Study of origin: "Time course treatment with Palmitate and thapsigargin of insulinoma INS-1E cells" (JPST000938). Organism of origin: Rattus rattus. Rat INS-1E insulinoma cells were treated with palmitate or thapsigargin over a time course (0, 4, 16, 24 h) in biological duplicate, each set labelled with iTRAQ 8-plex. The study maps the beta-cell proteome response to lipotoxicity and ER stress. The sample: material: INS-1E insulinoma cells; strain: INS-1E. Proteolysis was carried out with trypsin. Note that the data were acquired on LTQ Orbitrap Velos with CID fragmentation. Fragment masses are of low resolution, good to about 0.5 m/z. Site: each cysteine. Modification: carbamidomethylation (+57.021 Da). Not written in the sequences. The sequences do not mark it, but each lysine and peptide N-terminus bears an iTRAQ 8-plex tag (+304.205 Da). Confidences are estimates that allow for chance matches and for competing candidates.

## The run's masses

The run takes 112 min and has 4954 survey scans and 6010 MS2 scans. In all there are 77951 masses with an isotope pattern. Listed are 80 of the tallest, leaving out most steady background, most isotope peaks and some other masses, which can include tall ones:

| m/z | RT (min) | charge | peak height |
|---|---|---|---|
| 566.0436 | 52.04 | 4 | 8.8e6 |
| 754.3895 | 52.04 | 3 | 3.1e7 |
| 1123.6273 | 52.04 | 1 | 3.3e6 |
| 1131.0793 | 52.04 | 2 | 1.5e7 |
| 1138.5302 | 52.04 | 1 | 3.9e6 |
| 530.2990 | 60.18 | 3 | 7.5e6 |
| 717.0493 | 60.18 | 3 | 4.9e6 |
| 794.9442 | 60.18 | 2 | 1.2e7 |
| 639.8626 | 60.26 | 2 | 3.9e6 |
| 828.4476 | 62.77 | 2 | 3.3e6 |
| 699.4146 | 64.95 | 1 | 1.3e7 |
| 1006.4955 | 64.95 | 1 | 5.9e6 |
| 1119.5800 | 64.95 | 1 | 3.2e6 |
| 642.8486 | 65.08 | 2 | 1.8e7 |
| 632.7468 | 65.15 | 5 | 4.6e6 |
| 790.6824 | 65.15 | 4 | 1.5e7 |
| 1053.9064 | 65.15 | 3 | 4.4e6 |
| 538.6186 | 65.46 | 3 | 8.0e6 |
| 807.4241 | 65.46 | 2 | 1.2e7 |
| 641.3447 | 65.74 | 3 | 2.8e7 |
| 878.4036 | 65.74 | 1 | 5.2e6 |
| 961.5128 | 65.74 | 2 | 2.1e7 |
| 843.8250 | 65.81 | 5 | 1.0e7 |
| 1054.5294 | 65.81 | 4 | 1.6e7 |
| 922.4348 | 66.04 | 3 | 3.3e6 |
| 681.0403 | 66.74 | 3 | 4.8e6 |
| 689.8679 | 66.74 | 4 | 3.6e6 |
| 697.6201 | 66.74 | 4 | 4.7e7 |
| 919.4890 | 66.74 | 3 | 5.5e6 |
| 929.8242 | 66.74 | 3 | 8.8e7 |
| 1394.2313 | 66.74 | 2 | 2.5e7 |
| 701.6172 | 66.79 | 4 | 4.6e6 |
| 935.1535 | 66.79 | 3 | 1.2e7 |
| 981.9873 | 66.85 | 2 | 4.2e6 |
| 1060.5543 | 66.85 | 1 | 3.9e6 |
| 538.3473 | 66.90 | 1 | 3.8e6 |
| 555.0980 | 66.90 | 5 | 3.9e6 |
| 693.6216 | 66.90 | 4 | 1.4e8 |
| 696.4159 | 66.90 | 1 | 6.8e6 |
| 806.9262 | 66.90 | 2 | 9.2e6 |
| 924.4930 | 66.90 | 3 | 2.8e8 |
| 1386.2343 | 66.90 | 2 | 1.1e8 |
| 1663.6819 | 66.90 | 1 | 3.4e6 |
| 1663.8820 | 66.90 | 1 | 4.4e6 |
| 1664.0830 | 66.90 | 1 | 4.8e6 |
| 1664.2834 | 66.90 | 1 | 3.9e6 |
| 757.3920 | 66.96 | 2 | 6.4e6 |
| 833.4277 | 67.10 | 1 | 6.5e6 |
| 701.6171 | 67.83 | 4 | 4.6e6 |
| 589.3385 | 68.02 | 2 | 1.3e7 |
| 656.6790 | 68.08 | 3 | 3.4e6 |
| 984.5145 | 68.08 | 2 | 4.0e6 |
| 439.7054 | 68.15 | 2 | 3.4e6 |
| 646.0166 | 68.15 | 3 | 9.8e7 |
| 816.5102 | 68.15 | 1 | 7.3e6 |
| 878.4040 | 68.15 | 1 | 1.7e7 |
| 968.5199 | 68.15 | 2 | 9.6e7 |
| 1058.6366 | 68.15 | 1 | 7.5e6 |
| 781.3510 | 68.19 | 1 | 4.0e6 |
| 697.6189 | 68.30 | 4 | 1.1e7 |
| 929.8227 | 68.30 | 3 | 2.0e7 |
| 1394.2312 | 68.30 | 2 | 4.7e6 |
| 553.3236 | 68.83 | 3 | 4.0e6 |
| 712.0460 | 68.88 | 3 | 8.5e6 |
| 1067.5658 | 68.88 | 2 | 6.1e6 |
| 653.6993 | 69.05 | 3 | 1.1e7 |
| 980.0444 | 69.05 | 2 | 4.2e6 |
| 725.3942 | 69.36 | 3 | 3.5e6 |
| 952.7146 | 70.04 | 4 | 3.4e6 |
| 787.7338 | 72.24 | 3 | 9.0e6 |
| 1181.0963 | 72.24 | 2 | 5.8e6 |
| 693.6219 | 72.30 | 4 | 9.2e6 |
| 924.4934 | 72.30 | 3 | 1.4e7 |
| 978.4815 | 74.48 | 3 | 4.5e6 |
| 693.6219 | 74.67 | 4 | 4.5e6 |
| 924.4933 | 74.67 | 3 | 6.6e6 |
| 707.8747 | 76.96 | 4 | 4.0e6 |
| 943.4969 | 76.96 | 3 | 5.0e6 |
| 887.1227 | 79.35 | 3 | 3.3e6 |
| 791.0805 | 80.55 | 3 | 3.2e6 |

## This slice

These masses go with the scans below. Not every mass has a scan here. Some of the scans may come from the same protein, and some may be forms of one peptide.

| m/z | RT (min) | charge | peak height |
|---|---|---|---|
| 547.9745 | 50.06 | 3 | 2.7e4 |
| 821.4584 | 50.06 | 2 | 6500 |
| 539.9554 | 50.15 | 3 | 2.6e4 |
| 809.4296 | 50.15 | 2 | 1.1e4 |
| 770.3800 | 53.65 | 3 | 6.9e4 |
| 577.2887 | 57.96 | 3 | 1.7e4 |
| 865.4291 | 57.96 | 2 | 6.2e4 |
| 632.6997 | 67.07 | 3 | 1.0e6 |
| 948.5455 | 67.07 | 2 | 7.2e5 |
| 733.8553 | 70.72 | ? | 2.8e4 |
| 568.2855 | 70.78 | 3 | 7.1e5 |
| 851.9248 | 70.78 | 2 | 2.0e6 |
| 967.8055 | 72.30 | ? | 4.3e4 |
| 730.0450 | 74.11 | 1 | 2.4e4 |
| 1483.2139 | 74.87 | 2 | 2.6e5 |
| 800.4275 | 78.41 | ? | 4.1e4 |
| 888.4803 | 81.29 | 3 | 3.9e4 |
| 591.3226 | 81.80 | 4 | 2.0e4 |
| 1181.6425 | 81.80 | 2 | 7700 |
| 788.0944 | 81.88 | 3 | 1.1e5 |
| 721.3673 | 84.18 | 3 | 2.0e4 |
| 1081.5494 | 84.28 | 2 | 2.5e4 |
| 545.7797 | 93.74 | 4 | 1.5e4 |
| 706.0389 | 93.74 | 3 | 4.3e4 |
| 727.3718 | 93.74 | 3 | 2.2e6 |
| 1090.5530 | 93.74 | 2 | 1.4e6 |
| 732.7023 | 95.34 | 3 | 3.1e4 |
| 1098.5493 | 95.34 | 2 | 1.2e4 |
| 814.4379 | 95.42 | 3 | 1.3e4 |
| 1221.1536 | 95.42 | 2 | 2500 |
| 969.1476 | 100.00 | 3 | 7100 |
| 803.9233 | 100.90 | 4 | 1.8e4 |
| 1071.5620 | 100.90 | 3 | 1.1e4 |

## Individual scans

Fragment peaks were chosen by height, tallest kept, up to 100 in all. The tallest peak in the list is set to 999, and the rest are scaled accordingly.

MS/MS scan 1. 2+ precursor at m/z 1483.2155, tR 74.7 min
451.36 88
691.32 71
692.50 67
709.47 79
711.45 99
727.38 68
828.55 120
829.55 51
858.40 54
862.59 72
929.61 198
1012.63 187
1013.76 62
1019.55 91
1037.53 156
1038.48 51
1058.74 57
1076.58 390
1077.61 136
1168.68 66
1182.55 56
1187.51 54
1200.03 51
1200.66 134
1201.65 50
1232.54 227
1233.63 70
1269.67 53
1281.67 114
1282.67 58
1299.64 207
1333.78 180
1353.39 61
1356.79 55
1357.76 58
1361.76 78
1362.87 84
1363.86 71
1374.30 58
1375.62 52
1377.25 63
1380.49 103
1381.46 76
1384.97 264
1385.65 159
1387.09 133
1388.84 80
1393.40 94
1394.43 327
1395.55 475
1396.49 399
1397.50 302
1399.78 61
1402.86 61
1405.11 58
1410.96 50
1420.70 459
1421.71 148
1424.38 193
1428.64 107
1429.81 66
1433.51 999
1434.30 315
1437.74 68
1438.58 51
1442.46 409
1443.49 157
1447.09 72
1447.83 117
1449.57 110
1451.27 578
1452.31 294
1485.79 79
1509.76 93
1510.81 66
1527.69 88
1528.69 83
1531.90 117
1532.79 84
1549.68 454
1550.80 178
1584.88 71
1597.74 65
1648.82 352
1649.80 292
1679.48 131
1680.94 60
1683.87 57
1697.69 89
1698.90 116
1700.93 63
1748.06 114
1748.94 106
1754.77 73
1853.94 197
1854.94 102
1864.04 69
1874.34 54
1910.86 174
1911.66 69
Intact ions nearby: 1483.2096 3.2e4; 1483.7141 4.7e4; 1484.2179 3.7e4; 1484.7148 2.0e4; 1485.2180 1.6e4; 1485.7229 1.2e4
Match: DEMEEWSASEANLFEEALEK, 0.25 / HISDTMSSFSSEERAAPFTLEYR, 0.10 / none of these, 0.65
Peak identities for the first candidate:
- y1+, 451.36
- y13+, 1754.77

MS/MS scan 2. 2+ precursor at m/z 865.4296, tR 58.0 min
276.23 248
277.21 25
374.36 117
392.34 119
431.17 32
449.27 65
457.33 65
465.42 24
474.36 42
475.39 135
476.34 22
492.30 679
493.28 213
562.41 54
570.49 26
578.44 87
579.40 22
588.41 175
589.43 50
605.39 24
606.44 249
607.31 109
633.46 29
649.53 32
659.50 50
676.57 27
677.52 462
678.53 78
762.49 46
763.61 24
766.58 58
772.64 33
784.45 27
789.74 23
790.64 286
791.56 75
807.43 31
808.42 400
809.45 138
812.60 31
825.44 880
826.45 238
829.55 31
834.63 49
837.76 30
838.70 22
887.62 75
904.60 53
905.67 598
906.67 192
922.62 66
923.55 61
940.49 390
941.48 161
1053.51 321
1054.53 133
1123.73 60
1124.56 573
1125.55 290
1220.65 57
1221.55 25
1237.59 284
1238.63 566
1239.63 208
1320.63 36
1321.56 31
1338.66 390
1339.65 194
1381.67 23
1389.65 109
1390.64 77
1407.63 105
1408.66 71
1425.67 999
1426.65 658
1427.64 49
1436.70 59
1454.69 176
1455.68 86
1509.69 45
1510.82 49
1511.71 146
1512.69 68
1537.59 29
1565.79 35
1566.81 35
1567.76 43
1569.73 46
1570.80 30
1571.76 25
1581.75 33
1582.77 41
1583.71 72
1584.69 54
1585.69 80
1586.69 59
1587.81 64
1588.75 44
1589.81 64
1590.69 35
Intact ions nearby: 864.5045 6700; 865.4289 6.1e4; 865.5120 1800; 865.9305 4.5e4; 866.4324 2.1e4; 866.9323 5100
Match: STLAIDW[Dioxidation]DSETR, 0.90
Peak identities:
- y2+, 276.23
- b1+, 392.34
- a2+, 465.42
- y4-H2O+, 474.36
- b2-H2O+, 475.39
- y4+, 492.30
- a3+, 578.44
- b3-H2O+, 588.41
- b3-H2O+ isotope, 589.43
- b3+, 606.44
- y5+, 607.31
- a4+, 649.53
- b4-H2O+, 659.50
- b4+, 677.52
- b4+ isotope, 678.53
- a5+, 762.49
- b5-H2O+, 772.64
- b5+, 790.64
- b5+ isotope, 791.56
- y6-H2O+, 807.43
- y6+, 825.44
- y6+ isotope, 826.45
- b6-H2O+, 887.62
- b6+, 905.67
- b6+ isotope, 906.67
- y7+, 940.49
- y7+ isotope, 941.48
- y8+, 1053.51
- y8+ isotope, 1054.53
- b7+, 1123.73
- y9+, 1124.56
- y9+ isotope, 1125.55
- y10+, 1237.59
- b8+, 1238.63
- b8+ isotope, 1239.63
- y11-H2O+, 1320.63
- y11+, 1338.66
- y11+ isotope, 1339.65
- b10-H2O+, 1436.70
- b10+, 1454.69
- b10+ isotope, 1455.68

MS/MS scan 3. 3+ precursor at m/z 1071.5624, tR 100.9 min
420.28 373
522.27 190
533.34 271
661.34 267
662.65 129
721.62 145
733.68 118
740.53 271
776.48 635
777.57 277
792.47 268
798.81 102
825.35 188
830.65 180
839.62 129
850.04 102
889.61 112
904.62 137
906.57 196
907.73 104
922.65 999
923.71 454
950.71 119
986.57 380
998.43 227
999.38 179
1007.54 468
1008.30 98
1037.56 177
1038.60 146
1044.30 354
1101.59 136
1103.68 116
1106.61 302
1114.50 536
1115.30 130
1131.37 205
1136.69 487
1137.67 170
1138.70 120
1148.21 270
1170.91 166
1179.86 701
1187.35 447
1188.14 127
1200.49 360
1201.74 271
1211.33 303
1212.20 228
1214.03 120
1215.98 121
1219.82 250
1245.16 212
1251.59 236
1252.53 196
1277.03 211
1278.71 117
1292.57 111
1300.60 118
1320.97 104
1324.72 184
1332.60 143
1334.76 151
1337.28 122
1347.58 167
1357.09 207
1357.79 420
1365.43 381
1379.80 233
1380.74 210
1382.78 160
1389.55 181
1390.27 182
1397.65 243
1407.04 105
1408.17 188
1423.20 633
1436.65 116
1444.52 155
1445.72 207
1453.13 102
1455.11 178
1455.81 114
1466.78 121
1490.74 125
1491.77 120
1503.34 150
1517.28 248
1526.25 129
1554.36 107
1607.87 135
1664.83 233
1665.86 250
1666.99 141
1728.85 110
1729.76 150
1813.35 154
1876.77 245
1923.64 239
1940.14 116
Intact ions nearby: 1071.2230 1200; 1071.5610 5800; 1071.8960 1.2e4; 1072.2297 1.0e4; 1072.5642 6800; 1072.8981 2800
Match: DIQDLKFGVEQDVDM[Dioxidation]VFASFIR, 0.85 / none of these, 0.15
Peak identities:
- b1+, 420.28
- y4+, 522.27
- b2+, 533.34
- b3+ or b6++, 661.34
- y6+, 740.53
- b4+, 776.48
- b4+ isotope, 777.57
- y7+, 839.62
- b5+, 889.61
- b15++, 1187.35
- y19++, 1277.03
- b18-H2O++, 1337.28

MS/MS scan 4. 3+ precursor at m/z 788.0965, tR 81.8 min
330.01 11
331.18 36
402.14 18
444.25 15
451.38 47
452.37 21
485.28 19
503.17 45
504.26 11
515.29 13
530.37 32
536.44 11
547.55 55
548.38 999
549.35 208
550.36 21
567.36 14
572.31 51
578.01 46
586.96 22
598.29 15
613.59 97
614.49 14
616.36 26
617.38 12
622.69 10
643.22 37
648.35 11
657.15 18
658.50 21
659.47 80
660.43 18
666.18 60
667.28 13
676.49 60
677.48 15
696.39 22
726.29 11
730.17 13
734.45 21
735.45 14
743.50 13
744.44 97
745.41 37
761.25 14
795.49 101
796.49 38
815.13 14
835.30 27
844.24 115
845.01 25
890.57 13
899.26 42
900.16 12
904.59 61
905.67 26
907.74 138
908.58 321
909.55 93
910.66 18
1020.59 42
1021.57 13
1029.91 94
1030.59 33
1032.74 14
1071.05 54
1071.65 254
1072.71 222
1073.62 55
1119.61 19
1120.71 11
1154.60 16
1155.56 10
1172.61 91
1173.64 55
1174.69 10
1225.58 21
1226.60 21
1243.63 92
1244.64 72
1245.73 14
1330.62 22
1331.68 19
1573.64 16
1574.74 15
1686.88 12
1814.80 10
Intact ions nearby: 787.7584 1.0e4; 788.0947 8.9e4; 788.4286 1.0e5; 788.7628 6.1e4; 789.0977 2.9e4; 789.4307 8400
Match: FDEVLYTASQDLQPK, 0.99
Peak identities:
- y1+, 451.38
- b1+, 452.37
- y2-H2O+, 530.37
- y2+, 548.38
- b7-H2O++, 578.01
- b8-H2O++, 613.59
- y3-H2O+, 658.50
- y3-NH3+, 659.47
- y3-NH3+ isotope, 660.43
- b9++, 666.18
- y3+, 676.49
- y3+ isotope, 677.48
- b3+, 696.39
- b4+, 795.49
- b4+ isotope, 796.49
- b12++, 844.24
- y5+, 904.59
- y5+ isotope, 905.67
- b13++, 907.74
- b5+, 908.58
- b5+ isotope, 909.55
- b6+, 1071.65
- b7+, 1172.61
- b7+ isotope, 1173.64
- b8+, 1243.63
- b8+ isotope, 1244.64
- b9+, 1330.62
- b9+ isotope, 1331.68
- b12+, 1686.88

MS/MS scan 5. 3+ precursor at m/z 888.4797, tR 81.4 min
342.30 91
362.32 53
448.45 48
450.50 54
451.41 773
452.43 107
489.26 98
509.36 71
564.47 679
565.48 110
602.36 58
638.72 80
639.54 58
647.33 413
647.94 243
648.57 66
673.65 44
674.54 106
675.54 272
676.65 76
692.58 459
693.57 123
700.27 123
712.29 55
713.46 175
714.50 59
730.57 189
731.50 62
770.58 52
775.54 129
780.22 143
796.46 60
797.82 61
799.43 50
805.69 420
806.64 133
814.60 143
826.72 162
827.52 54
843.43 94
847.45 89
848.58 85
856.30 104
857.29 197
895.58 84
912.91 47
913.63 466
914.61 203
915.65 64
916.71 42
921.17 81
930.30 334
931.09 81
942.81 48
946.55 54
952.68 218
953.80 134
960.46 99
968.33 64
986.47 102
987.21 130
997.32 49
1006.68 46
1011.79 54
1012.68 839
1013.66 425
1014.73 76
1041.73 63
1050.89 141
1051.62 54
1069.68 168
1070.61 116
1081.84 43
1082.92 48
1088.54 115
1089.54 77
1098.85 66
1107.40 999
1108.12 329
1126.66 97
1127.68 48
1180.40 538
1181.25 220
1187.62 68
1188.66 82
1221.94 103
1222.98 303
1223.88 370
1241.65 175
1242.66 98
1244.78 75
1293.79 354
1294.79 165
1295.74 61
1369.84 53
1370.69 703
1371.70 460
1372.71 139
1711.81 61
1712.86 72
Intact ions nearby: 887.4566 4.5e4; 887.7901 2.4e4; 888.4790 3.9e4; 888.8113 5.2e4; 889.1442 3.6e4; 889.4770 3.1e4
Match: GFGFTVVGGDEPDEFLQIK, 0.99
Peak identities:
- b1+, 362.32
- y1+, 451.41
- y1+ isotope, 452.43
- b2+, 509.36
- y2+, 564.47
- y2+ isotope, 565.48
- y3-H2O+, 674.54
- y3-NH3+, 675.54
- y3-NH3+ isotope, 676.65
- y3+, 692.58
- y3+ isotope, 693.57
- b4+, 713.46
- b4+ isotope, 714.50
- b5-H2O+, 796.46
- y4+, 805.69
- y4+ isotope, 806.64
- b5+, 814.60
- y12++, 826.72
- b14-H2O++, 847.45
- b6-H2O+, 895.58
- b6+, 913.63
- b6+ isotope, 914.61
- b15-H2O++, 921.17
- b15++, 930.30
- y5+, 952.68
- y5+ isotope, 953.80
- b16++, 986.47
- b7+, 1012.68
- b7+ isotope, 1013.66
- b17++, 1050.89
- b8-H2O+, 1051.62
- b8+, 1069.68
- b8+ isotope, 1070.61
- y6+, 1081.84
- b18++, 1107.40
- b9+, 1126.66
- b9+ isotope, 1127.68
- b10+, 1241.65
- b10+ isotope, 1242.66
- y8+, 1293.79
- y8+ isotope, 1294.79
- b11+, 1370.69
- b11+ isotope, 1371.70
- b14+, 1711.81
- b14+ isotope, 1712.86

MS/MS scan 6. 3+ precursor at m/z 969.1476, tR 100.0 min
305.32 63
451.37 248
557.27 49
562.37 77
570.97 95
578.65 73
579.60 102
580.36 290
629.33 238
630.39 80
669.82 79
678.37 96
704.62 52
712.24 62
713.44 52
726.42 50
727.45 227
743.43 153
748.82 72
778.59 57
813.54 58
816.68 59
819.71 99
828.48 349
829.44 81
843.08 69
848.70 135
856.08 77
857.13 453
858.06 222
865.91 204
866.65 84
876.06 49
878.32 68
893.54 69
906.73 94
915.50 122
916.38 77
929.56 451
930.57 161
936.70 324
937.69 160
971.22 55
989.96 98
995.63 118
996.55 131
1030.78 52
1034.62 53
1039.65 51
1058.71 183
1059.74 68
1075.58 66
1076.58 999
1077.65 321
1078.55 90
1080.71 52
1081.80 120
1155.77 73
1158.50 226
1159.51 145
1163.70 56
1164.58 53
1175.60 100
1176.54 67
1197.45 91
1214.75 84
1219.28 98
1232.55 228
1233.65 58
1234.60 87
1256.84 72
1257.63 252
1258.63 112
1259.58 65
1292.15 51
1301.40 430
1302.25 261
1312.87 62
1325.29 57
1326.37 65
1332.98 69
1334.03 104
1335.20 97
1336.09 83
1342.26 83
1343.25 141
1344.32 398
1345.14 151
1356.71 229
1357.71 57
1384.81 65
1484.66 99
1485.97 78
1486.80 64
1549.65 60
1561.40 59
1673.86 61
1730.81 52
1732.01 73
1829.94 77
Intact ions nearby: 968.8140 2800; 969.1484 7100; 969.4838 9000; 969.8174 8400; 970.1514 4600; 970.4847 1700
Match: no reliable match

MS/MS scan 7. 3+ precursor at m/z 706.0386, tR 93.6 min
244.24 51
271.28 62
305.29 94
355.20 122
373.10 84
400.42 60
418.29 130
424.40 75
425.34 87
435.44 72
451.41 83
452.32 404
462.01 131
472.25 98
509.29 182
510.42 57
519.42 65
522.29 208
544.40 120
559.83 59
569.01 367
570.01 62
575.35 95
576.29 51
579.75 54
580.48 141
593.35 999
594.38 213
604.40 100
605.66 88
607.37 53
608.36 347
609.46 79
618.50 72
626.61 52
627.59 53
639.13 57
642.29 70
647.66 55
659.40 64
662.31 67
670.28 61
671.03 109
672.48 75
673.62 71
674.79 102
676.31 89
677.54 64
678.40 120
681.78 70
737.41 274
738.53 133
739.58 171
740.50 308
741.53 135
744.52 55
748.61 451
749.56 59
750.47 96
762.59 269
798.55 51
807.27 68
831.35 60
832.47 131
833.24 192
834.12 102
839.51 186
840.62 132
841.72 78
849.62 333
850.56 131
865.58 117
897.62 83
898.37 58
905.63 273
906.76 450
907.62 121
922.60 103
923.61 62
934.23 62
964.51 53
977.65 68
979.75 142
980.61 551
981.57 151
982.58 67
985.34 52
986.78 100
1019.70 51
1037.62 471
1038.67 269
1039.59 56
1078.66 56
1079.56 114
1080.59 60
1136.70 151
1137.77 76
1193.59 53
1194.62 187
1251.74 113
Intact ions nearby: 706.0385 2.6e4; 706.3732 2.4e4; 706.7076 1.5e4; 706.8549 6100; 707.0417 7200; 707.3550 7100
Match: FGVEQDVDMVFASVIR, 0.99
Peak identities:
- a1+, 424.40
- b1+, 452.32
- y8++, 462.01
- b2+, 509.29
- b2+ isotope, 510.42
- y9++, 519.42
- y10++, 569.01
- a3+, 580.48
- b3+, 608.36
- b3+ isotope, 609.46
- b4+, 737.41
- b4+ isotope, 738.53
- y15++, 833.24
- b5+ or b13++, 865.58
- y8+, 922.60
- y8+ isotope, 923.61
- b6+, 980.61
- b6+ isotope, 981.57
- y9+, 1037.62
- y9+ isotope, 1038.67
- b7+, 1079.56
- b7+ isotope, 1080.59
- y10+, 1136.70
- y10+ isotope, 1137.77
- b8+, 1194.62
- y11+, 1251.74

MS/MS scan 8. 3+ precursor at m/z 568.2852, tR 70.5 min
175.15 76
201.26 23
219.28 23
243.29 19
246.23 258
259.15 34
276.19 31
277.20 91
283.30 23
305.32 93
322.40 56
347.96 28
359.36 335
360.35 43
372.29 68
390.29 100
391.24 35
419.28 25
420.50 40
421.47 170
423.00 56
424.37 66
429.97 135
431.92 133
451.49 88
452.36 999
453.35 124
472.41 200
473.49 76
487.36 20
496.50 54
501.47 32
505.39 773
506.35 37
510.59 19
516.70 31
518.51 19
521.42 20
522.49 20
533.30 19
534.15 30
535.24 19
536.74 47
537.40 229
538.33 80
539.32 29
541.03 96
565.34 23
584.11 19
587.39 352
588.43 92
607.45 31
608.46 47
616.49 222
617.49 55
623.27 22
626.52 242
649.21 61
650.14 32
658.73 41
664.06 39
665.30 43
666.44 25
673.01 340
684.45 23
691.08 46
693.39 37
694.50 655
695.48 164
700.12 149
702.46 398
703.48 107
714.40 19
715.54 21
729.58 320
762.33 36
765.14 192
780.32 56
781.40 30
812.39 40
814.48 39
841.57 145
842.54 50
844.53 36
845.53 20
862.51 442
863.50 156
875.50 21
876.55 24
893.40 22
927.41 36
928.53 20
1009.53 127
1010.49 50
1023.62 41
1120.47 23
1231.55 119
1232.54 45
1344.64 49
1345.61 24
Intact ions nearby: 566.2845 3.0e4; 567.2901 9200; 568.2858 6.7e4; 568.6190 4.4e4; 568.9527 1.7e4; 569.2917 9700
Match: FLEM[Oxidation]CDDLLAR, 0.99
Peak identities:
- y1+, 175.15
- y2+, 246.23
- y3+, 359.36
- y3+ isotope, 360.35
- b4++, 421.47
- a1+, 424.37
- y7++, 431.92
- b1+, 452.36
- b1+ isotope, 453.35
- y4+, 472.41
- y4+ isotope, 473.49
- b5++, 501.47
- y8++, 505.39
- a2+, 537.40
- y5+, 587.39
- y5+ isotope, 588.43
- b7++, 616.49
- y10++, 626.52
- b8++, 673.01
- y6-H2O+, 684.45
- b3+, 694.50
- b3+ isotope, 695.48
- y6+, 702.46
- y6+ isotope, 703.48
- b9++, 729.58
- b10++, 765.14
- b4+, 841.57
- b4+ isotope, 842.54
- y7+, 862.51
- y7+ isotope, 863.50
- y8+, 1009.53
- y8+ isotope, 1010.49
- b7+, 1231.55
- b7+ isotope, 1232.54
- b8+, 1344.64
- b8+ isotope, 1345.61

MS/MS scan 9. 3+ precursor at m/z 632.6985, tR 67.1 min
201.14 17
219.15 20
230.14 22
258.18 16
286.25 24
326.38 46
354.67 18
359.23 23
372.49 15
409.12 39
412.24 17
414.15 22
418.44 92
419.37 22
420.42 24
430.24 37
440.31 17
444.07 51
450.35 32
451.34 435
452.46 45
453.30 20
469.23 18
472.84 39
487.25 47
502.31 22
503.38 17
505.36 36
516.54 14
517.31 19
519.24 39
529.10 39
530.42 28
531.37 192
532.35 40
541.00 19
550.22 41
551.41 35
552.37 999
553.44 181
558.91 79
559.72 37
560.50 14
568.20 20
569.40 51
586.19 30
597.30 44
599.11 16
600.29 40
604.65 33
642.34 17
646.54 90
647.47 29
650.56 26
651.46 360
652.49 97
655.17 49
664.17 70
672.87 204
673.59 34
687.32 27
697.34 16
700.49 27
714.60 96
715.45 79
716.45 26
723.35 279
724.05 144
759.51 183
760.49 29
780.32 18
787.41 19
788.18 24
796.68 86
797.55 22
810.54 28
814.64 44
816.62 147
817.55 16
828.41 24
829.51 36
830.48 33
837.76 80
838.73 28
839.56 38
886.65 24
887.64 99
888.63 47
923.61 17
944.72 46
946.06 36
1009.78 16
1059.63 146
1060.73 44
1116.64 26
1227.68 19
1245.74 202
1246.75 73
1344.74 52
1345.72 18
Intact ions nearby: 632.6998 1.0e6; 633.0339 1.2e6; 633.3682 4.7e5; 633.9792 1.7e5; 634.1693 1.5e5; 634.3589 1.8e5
Match: LLDLGAGDGEVTK, 0.99
Peak identities:
- b1+, 418.44
- y1+, 451.34
- y1+ isotope, 452.46
- b7++, 472.84
- y7++, 505.36
- b8++, 530.42
- b2+, 531.37
- b2+ isotope, 532.35
- y2+, 552.37
- y2+ isotope, 553.44
- b9++, 558.91
- y9++, 569.40
- b3+, 646.54
- b3+ isotope, 647.47
- y3+, 651.46
- y3+ isotope, 652.49
- b11++, 672.87
- b12-H2O++, 714.60
- b12++, 723.35
- b4+, 759.51
- b4+ isotope, 760.49
- b5+, 816.62
- b5+ isotope, 817.55
- b6+, 887.64
- b6+ isotope, 888.63
- b7+, 944.72
- b8+, 1059.63
- b8+ isotope, 1060.73
- b9+, 1116.64
- b10+, 1245.74
- b10+ isotope, 1246.75
- b11+, 1344.74
- b11+ isotope, 1345.72

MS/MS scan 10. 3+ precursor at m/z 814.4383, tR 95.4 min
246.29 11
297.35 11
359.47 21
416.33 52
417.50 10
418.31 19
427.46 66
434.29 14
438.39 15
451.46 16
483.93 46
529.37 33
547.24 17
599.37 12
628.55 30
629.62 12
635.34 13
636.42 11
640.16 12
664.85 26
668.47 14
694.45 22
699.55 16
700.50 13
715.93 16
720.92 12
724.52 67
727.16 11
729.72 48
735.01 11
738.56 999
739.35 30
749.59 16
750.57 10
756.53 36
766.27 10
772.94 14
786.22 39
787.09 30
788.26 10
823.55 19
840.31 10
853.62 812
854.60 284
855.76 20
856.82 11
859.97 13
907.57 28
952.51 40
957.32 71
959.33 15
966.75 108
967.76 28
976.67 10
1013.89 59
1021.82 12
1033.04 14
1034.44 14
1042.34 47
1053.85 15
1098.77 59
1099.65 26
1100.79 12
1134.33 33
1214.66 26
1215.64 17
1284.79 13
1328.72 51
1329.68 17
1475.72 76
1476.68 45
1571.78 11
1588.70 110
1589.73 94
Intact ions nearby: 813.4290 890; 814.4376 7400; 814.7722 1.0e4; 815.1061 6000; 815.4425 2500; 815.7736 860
Match: ELFEEFDNFLPGAVIGIAR, 0.99
Peak identities:
- y3+, 359.47
- y4+, 416.33
- y4+ isotope, 417.50
- y9++, 427.46
- y10++, 483.93
- y6+, 628.55
- y6+ isotope, 629.62
- b8++, 664.85
- b3+, 694.45
- b9++ or y8-H2O+, 738.56
- y8+, 756.53
- y9+, 853.62
- y9+ isotope, 854.60
- b13++, 907.57
- b5+, 952.51
- b14++, 957.32
- y10+, 966.75
- y10+ isotope, 967.76
- b16++, 1042.34
- b17++, 1098.77
- b6+, 1099.65
- b6+ isotope, 1100.79
- b18++, 1134.33
- b7+, 1214.66
- b7+ isotope, 1215.64
- b8+, 1328.72
- b8+ isotope, 1329.68
- b9+, 1475.72
- b9+ isotope, 1476.68
- b10+, 1588.70
- b10+ isotope, 1589.73

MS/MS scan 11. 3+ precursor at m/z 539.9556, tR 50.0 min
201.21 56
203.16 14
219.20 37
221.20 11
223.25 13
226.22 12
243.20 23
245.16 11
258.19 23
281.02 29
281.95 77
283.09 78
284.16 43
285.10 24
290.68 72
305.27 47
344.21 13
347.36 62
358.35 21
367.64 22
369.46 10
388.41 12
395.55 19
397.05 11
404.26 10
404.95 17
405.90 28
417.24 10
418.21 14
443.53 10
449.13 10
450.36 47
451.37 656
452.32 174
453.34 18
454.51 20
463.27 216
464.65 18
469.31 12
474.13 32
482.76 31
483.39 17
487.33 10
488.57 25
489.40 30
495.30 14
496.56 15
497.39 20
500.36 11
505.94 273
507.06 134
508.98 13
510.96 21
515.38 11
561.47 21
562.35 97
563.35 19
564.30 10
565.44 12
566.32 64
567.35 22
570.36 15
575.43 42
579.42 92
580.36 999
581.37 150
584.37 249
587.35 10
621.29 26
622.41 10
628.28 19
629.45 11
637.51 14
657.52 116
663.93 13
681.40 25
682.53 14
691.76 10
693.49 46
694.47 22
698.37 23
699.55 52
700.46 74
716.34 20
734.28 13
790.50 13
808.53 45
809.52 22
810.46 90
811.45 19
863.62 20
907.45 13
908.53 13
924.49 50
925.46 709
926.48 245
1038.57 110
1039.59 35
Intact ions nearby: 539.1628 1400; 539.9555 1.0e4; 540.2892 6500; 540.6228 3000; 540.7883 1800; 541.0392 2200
Match: FNDEDIEK, 0.99
Peak identities:
- y2++, 290.68
- y3++, 347.36
- b4++, 405.90
- y1+, 451.37
- b5++, 463.27
- y2-H2O+, 562.35
- y2-H2O+ isotope, 563.35
- b2+, 566.32
- b2+ isotope, 567.35
- y2+, 580.36
- y2+ isotope, 581.37
- b3+, 681.40
- b3+ isotope, 682.53
- y3+, 693.49
- y3+ isotope, 694.47
- y4+, 808.53
- y4+ isotope, 809.52
- b4+, 810.46
- b4+ isotope, 811.45
- b5+, 925.46
- b5+ isotope, 926.48
- b6+, 1038.57
- b6+ isotope, 1039.59

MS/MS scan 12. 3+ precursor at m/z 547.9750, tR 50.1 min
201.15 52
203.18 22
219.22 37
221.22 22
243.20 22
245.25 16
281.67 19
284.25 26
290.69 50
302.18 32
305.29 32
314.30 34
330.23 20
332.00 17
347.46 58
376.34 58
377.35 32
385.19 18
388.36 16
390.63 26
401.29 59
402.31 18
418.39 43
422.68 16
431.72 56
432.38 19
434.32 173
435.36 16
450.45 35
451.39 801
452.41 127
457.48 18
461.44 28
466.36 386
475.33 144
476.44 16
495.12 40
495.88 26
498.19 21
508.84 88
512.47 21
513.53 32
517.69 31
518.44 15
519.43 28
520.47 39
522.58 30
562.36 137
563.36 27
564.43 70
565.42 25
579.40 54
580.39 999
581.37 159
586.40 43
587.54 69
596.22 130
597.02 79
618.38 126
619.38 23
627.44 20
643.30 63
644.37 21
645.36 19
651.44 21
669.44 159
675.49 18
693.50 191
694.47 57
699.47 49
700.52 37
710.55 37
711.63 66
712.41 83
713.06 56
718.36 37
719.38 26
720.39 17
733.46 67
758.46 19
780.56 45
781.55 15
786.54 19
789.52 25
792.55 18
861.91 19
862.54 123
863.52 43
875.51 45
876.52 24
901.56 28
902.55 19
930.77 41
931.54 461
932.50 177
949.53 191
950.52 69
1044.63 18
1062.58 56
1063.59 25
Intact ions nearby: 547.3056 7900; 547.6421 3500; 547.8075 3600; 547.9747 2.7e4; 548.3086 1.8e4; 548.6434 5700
Match: ELADESLEK, 0.99
Peak identities:
- b1+, 434.32
- b1+ isotope, 435.36
- y1+, 451.39
- y1+ isotope, 452.41
- b6-H2O++, 466.36
- b6++, 475.33
- a2+, 519.43
- y2-H2O+, 562.36
- y2+, 580.39
- y2+ isotope, 581.37
- b8++ or y8-H2O++, 596.22
- b3+, 618.38
- b3+ isotope, 619.38
- y3+, 693.50
- y3+ isotope, 694.47
- b4+, 733.46
- y4+, 780.56
- y4+ isotope, 781.55
- b5+, 862.54
- b5+ isotope, 863.52
- b6-H2O+, 931.54
- b6-H2O+ isotope, 932.50
- b6+, 949.53
- b6+ isotope, 950.52
- b7+, 1062.58
- b7+ isotope, 1063.59

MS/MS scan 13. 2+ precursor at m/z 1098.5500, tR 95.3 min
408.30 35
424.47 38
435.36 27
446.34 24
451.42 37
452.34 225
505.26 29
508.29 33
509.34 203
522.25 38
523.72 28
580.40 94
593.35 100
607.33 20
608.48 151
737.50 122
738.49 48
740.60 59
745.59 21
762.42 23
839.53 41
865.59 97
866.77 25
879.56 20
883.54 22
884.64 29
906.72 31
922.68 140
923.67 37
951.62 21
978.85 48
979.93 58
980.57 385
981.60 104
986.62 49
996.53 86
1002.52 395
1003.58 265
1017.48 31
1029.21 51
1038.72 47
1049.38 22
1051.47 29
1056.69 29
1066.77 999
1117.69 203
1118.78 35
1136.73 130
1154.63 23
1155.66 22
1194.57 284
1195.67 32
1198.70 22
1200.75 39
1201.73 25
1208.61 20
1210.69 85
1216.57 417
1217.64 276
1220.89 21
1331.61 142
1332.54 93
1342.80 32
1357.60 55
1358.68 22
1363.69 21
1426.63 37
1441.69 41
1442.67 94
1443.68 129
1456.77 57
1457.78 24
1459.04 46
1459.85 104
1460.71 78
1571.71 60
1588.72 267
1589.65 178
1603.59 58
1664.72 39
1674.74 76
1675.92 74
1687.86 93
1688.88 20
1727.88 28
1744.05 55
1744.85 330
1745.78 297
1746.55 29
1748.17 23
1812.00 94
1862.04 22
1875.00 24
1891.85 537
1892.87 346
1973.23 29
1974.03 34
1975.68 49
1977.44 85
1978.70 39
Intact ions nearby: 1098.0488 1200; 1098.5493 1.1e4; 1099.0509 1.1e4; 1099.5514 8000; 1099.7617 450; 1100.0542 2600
Match: FGVEQDVDM[Dioxidation]VFASFIR, 0.90
Peak identities:
- y3+, 435.36
- b1+, 452.34
- y4-NH3+, 505.26
- b2+, 509.34
- y4+, 522.25
- a3+, 580.40
- y5+, 593.35
- b3+, 608.48
- b4+, 737.50
- b4+ isotope, 738.49
- y7+, 839.53
- b5+, 865.59
- b5+ isotope, 866.77
- b6+, 980.57
- b6+ isotope, 981.60
- y8+, 1002.52
- y8+ isotope, 1003.58
- y9+, 1117.69
- y9+ isotope, 1118.78
- b8+, 1194.57
- b8+ isotope, 1195.67
- y10-H2O+, 1198.70
- y10+, 1216.57
- y10+ isotope, 1217.64
- y11+, 1331.61
- y11+ isotope, 1332.54
- b9+, 1357.60
- b9+ isotope, 1358.68
- y12-H2O+, 1441.69
- y12-NH3+, 1442.67
- b10+, 1456.77
- b10+ isotope, 1457.78
- y12+, 1459.85
- y12+ isotope, 1460.71
- y13-NH3+, 1571.71
- y13+, 1588.72
- y13+ isotope, 1589.65
- b12+, 1674.74
- b12+ isotope, 1675.92
- y14+, 1687.86
- y14+ isotope, 1688.88
- y15-NH3+, 1727.88
- y15+, 1744.85
- y15+ isotope, 1745.78
- b14-NH3+, 1891.85
- b14-NH3+ isotope, 1892.87

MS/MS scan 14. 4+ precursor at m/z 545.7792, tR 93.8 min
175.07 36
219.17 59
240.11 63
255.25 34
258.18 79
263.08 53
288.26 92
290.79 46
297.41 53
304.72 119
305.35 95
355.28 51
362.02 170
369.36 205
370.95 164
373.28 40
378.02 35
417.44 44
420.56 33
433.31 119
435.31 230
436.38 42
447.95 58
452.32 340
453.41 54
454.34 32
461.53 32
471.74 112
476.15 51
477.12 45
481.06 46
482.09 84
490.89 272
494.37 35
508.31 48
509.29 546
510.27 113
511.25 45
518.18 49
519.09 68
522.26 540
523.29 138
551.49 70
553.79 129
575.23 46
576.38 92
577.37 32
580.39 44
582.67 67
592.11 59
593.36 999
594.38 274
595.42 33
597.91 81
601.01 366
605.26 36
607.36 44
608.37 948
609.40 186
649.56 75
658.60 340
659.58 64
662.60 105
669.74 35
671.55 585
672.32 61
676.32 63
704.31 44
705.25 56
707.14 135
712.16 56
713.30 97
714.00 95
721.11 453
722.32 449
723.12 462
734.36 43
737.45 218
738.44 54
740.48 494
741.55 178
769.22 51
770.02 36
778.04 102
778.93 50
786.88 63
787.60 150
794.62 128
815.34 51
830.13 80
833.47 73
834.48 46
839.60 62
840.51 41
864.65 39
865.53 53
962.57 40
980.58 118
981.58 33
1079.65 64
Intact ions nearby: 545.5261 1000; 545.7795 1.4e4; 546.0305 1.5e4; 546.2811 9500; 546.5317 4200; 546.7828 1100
Against scan 13, the neutral mass is about 16.00 Da lighter. Recurring here: scan 13's b3+, b4+, b5+, b6+, y3+, y4+, y5+ and y7+.
Match: FGVEQDVDM[Oxidation]VFASFIR, 0.99
Peak identities:
- y1+, 175.07
- y2+, 288.26
- b3++, 304.72
- b4++, 369.36
- y6++, 370.95
- b5++, 433.31
- y3+, 435.31
- y3+ isotope, 436.38
- b1+, 452.32
- b1+ isotope, 453.41
- b6++, 490.89
- b2+, 509.29
- b2+ isotope, 510.27
- y4+, 522.26
- y4+ isotope, 523.29
- y9++, 551.49
- y5-NH3+, 576.38
- y5-NH3+ isotope, 577.37
- a3+, 580.39
- y5+, 593.36
- y5+ isotope, 594.38
- b8++, 597.91
- y10++, 601.01
- b3+, 608.37
- b3+ isotope, 609.40
- y11++, 658.60
- b9-H2O++, 662.60
- b9++, 671.55
- b10++, 721.11
- b4+, 737.45
- b4+ isotope, 738.44
- y6+, 740.48
- y6+ isotope, 741.55
- y13-H2O++, 778.04
- y13++, 786.88
- b11++, 794.62
- y7+, 839.60
- y7+ isotope, 840.51
- b5+, 865.53
- b6+, 980.58
- b6+ isotope, 981.58
- b7+, 1079.65

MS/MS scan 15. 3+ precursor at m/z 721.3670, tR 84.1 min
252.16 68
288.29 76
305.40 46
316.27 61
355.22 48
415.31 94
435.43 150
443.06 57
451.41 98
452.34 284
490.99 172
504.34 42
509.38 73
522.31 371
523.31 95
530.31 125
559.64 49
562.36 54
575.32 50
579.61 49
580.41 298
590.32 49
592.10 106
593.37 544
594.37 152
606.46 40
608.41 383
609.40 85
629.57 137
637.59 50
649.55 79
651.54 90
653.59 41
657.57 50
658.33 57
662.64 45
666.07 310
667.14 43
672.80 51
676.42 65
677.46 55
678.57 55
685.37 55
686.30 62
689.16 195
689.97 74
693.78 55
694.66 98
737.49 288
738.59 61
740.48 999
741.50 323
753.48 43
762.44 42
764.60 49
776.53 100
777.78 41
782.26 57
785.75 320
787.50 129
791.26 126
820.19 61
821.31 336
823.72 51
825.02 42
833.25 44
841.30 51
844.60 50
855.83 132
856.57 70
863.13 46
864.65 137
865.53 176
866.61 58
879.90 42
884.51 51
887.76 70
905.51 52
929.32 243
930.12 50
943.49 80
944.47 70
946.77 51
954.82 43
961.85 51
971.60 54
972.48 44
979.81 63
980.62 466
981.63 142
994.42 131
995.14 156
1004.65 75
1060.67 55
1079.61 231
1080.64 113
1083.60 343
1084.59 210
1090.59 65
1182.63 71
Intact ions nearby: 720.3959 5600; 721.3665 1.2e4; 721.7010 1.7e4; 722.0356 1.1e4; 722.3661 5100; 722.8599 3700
Against scan 14, the neutral mass is about 18.01 Da lighter. The peaks in common include that scan's b6+, b6++, b7+, y2+, y3+, y4+, y5+ and y6+. Shifted by that mass, divided by the ion's charge: scan 14's b11++ to 785.75, y10++ to 592.10, y11++ to 649.55.
Match: FGVEQDVD[Dehydrated]M[Oxidation]VFASFIR, 0.85 / none of these, 0.15
Peak identities:
- y2+, 288.29
- y3+, 435.43
- b1+, 452.34
- b6++, 490.99
- y4-H2O+, 504.34
- b2+, 509.38
- y4+, 522.31
- y4+ isotope, 523.31
- a3+, 580.41
- y10++, 592.10
- y5+, 593.37
- y5+ isotope, 594.37
- b3+, 608.41
- b3+ isotope, 609.40
- y11++, 649.55
- b4+, 737.49
- b4+ isotope, 738.59
- y6+, 740.48
- y6+ isotope, 741.50
- b11-H2O++, 776.53
- b11++, 785.75
- b12++, 821.31
- y15++ or b13-H2O++, 855.83
- b13++, 864.65
- b5+, 865.53
- b5+ isotope, 866.61
- b6+, 980.62
- b6+ isotope, 981.63
- b15++, 994.42
- b7+, 1079.61
- b7+ isotope, 1080.64
- y9+, 1083.60
- y9+ isotope, 1084.59
- y10+, 1182.63

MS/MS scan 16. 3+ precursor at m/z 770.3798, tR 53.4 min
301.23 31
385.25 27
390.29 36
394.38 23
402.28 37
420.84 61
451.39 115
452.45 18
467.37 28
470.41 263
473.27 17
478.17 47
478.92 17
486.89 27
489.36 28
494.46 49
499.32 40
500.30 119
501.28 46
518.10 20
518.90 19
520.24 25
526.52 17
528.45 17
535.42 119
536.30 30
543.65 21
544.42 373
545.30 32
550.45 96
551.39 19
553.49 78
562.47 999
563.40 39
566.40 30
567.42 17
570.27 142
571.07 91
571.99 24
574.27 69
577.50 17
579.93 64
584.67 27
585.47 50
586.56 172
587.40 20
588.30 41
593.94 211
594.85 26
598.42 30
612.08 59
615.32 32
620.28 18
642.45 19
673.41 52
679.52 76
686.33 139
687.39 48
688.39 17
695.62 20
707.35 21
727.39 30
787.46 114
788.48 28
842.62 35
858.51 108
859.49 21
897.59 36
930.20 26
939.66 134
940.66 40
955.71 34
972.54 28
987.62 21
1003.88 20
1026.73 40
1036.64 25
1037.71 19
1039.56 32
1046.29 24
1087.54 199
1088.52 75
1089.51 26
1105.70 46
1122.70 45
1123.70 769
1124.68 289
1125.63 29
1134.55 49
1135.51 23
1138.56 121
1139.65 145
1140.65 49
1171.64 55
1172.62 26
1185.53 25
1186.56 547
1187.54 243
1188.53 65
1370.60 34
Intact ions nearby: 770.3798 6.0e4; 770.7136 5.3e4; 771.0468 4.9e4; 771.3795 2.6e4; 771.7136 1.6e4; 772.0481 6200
Match: YNGAMMDVWDAHYK, 0.65 / none of these, 0.35
Peak identities:
- y1+, 451.39
- y1+ isotope, 452.45
- b7-H2O++, 535.42
- b7++, 544.42
- y6++, 562.47
- b8++, 593.94
- y7++, 612.08
- b6+, 972.54
- b7+, 1087.54
- b7+ isotope, 1088.52
- y6+, 1123.70
- y6+ isotope, 1124.68
- b8+, 1186.56
- b8+ isotope, 1187.54

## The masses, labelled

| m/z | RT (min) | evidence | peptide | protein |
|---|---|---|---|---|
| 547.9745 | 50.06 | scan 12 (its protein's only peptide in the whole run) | ELADESLEK | Acss2 (rests on one peptide) |
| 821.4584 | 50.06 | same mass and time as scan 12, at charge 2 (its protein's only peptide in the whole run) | ELADESLEK | Acss2 (rests on one peptide) |
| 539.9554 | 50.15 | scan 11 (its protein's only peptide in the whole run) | FNDEDIEK | Usp48 (rests on one peptide) |
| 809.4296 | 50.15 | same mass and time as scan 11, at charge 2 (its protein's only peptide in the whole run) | FNDEDIEK | Usp48 (rests on one peptide) |
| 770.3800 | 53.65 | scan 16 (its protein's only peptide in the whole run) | YNGAMMDVWDAHYK (uncertain) | Dsel, if the peptide is right (rests on one peptide) |
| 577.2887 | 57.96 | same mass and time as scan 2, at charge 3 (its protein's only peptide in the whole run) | STLAIDW[Dioxidation]DSETR | Usp4 (rests on one peptide) |
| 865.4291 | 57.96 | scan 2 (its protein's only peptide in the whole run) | STLAIDW[Dioxidation]DSETR | Usp4 (rests on one peptide) |
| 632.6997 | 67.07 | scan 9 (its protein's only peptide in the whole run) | LLDLGAGDGEVTK | Mettl9 (rests on one peptide) |
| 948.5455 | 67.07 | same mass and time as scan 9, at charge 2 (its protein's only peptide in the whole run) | LLDLGAGDGEVTK | Mettl9 (rests on one peptide) |
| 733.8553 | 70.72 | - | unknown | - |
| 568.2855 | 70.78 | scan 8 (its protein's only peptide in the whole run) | FLEM[Oxidation]CDDLLAR | Hspa4 (rests on one peptide) |
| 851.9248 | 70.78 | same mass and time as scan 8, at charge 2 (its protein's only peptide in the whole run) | FLEM[Oxidation]CDDLLAR | Hspa4 (rests on one peptide) |
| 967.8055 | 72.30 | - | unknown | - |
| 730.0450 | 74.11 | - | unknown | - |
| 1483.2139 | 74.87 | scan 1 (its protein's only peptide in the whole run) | DEMEEWSASEANLFEEALEK (only a guess) | Mta1, if the peptide is right (rests on one peptide) |
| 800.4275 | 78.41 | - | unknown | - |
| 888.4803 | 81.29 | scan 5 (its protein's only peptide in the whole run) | GFGFTVVGGDEPDEFLQIK | Magi1 (rests on one peptide) |
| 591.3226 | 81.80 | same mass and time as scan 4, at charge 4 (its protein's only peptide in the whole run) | FDEVLYTASQDLQPK | Rars2 (rests on one peptide) |
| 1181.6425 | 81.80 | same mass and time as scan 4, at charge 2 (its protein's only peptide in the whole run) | FDEVLYTASQDLQPK | Rars2 (rests on one peptide) |
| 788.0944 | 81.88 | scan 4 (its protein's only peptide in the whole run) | FDEVLYTASQDLQPK | Rars2 (rests on one peptide) |
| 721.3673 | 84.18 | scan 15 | FGVEQDVD[Dehydrated]M[Oxidation]VFASFIR | Pkm |
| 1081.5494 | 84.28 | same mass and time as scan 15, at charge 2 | FGVEQDVD[Dehydrated]M[Oxidation]VFASFIR | Pkm |
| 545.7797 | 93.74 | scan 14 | FGVEQDVDM[Oxidation]VFASFIR | Pkm |
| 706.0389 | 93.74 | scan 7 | FGVEQDVDMVFASVIR | a variant or close relative of Pkm |
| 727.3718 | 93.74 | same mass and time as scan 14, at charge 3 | FGVEQDVDM[Oxidation]VFASFIR | Pkm |
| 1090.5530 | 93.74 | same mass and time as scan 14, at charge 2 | FGVEQDVDM[Oxidation]VFASFIR | Pkm |
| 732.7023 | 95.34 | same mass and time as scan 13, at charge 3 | FGVEQDVDM[Dioxidation]VFASFIR | Pkm |
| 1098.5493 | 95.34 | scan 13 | FGVEQDVDM[Dioxidation]VFASFIR | Pkm |
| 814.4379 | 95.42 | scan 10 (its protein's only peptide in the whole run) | ELFEEFDNFLPGAVIGIAR | Xxylt1 (rests on one peptide) |
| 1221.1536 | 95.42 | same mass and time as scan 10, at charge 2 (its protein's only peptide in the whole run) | ELFEEFDNFLPGAVIGIAR | Xxylt1 (rests on one peptide) |
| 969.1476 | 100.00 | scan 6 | unknown | - |
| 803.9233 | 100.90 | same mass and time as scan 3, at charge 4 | DIQDLKFGVEQDVDM[Dioxidation]VFASFIR | Pkm |
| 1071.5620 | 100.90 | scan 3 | DIQDLKFGVEQDVDM[Dioxidation]VFASFIR | Pkm |

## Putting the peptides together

- Scans 3, 7, 13, 14 and 15: 3 peptides of Pyruvate kinase PKM (Pkm, P11980, Rattus norvegicus) or of its close relatives.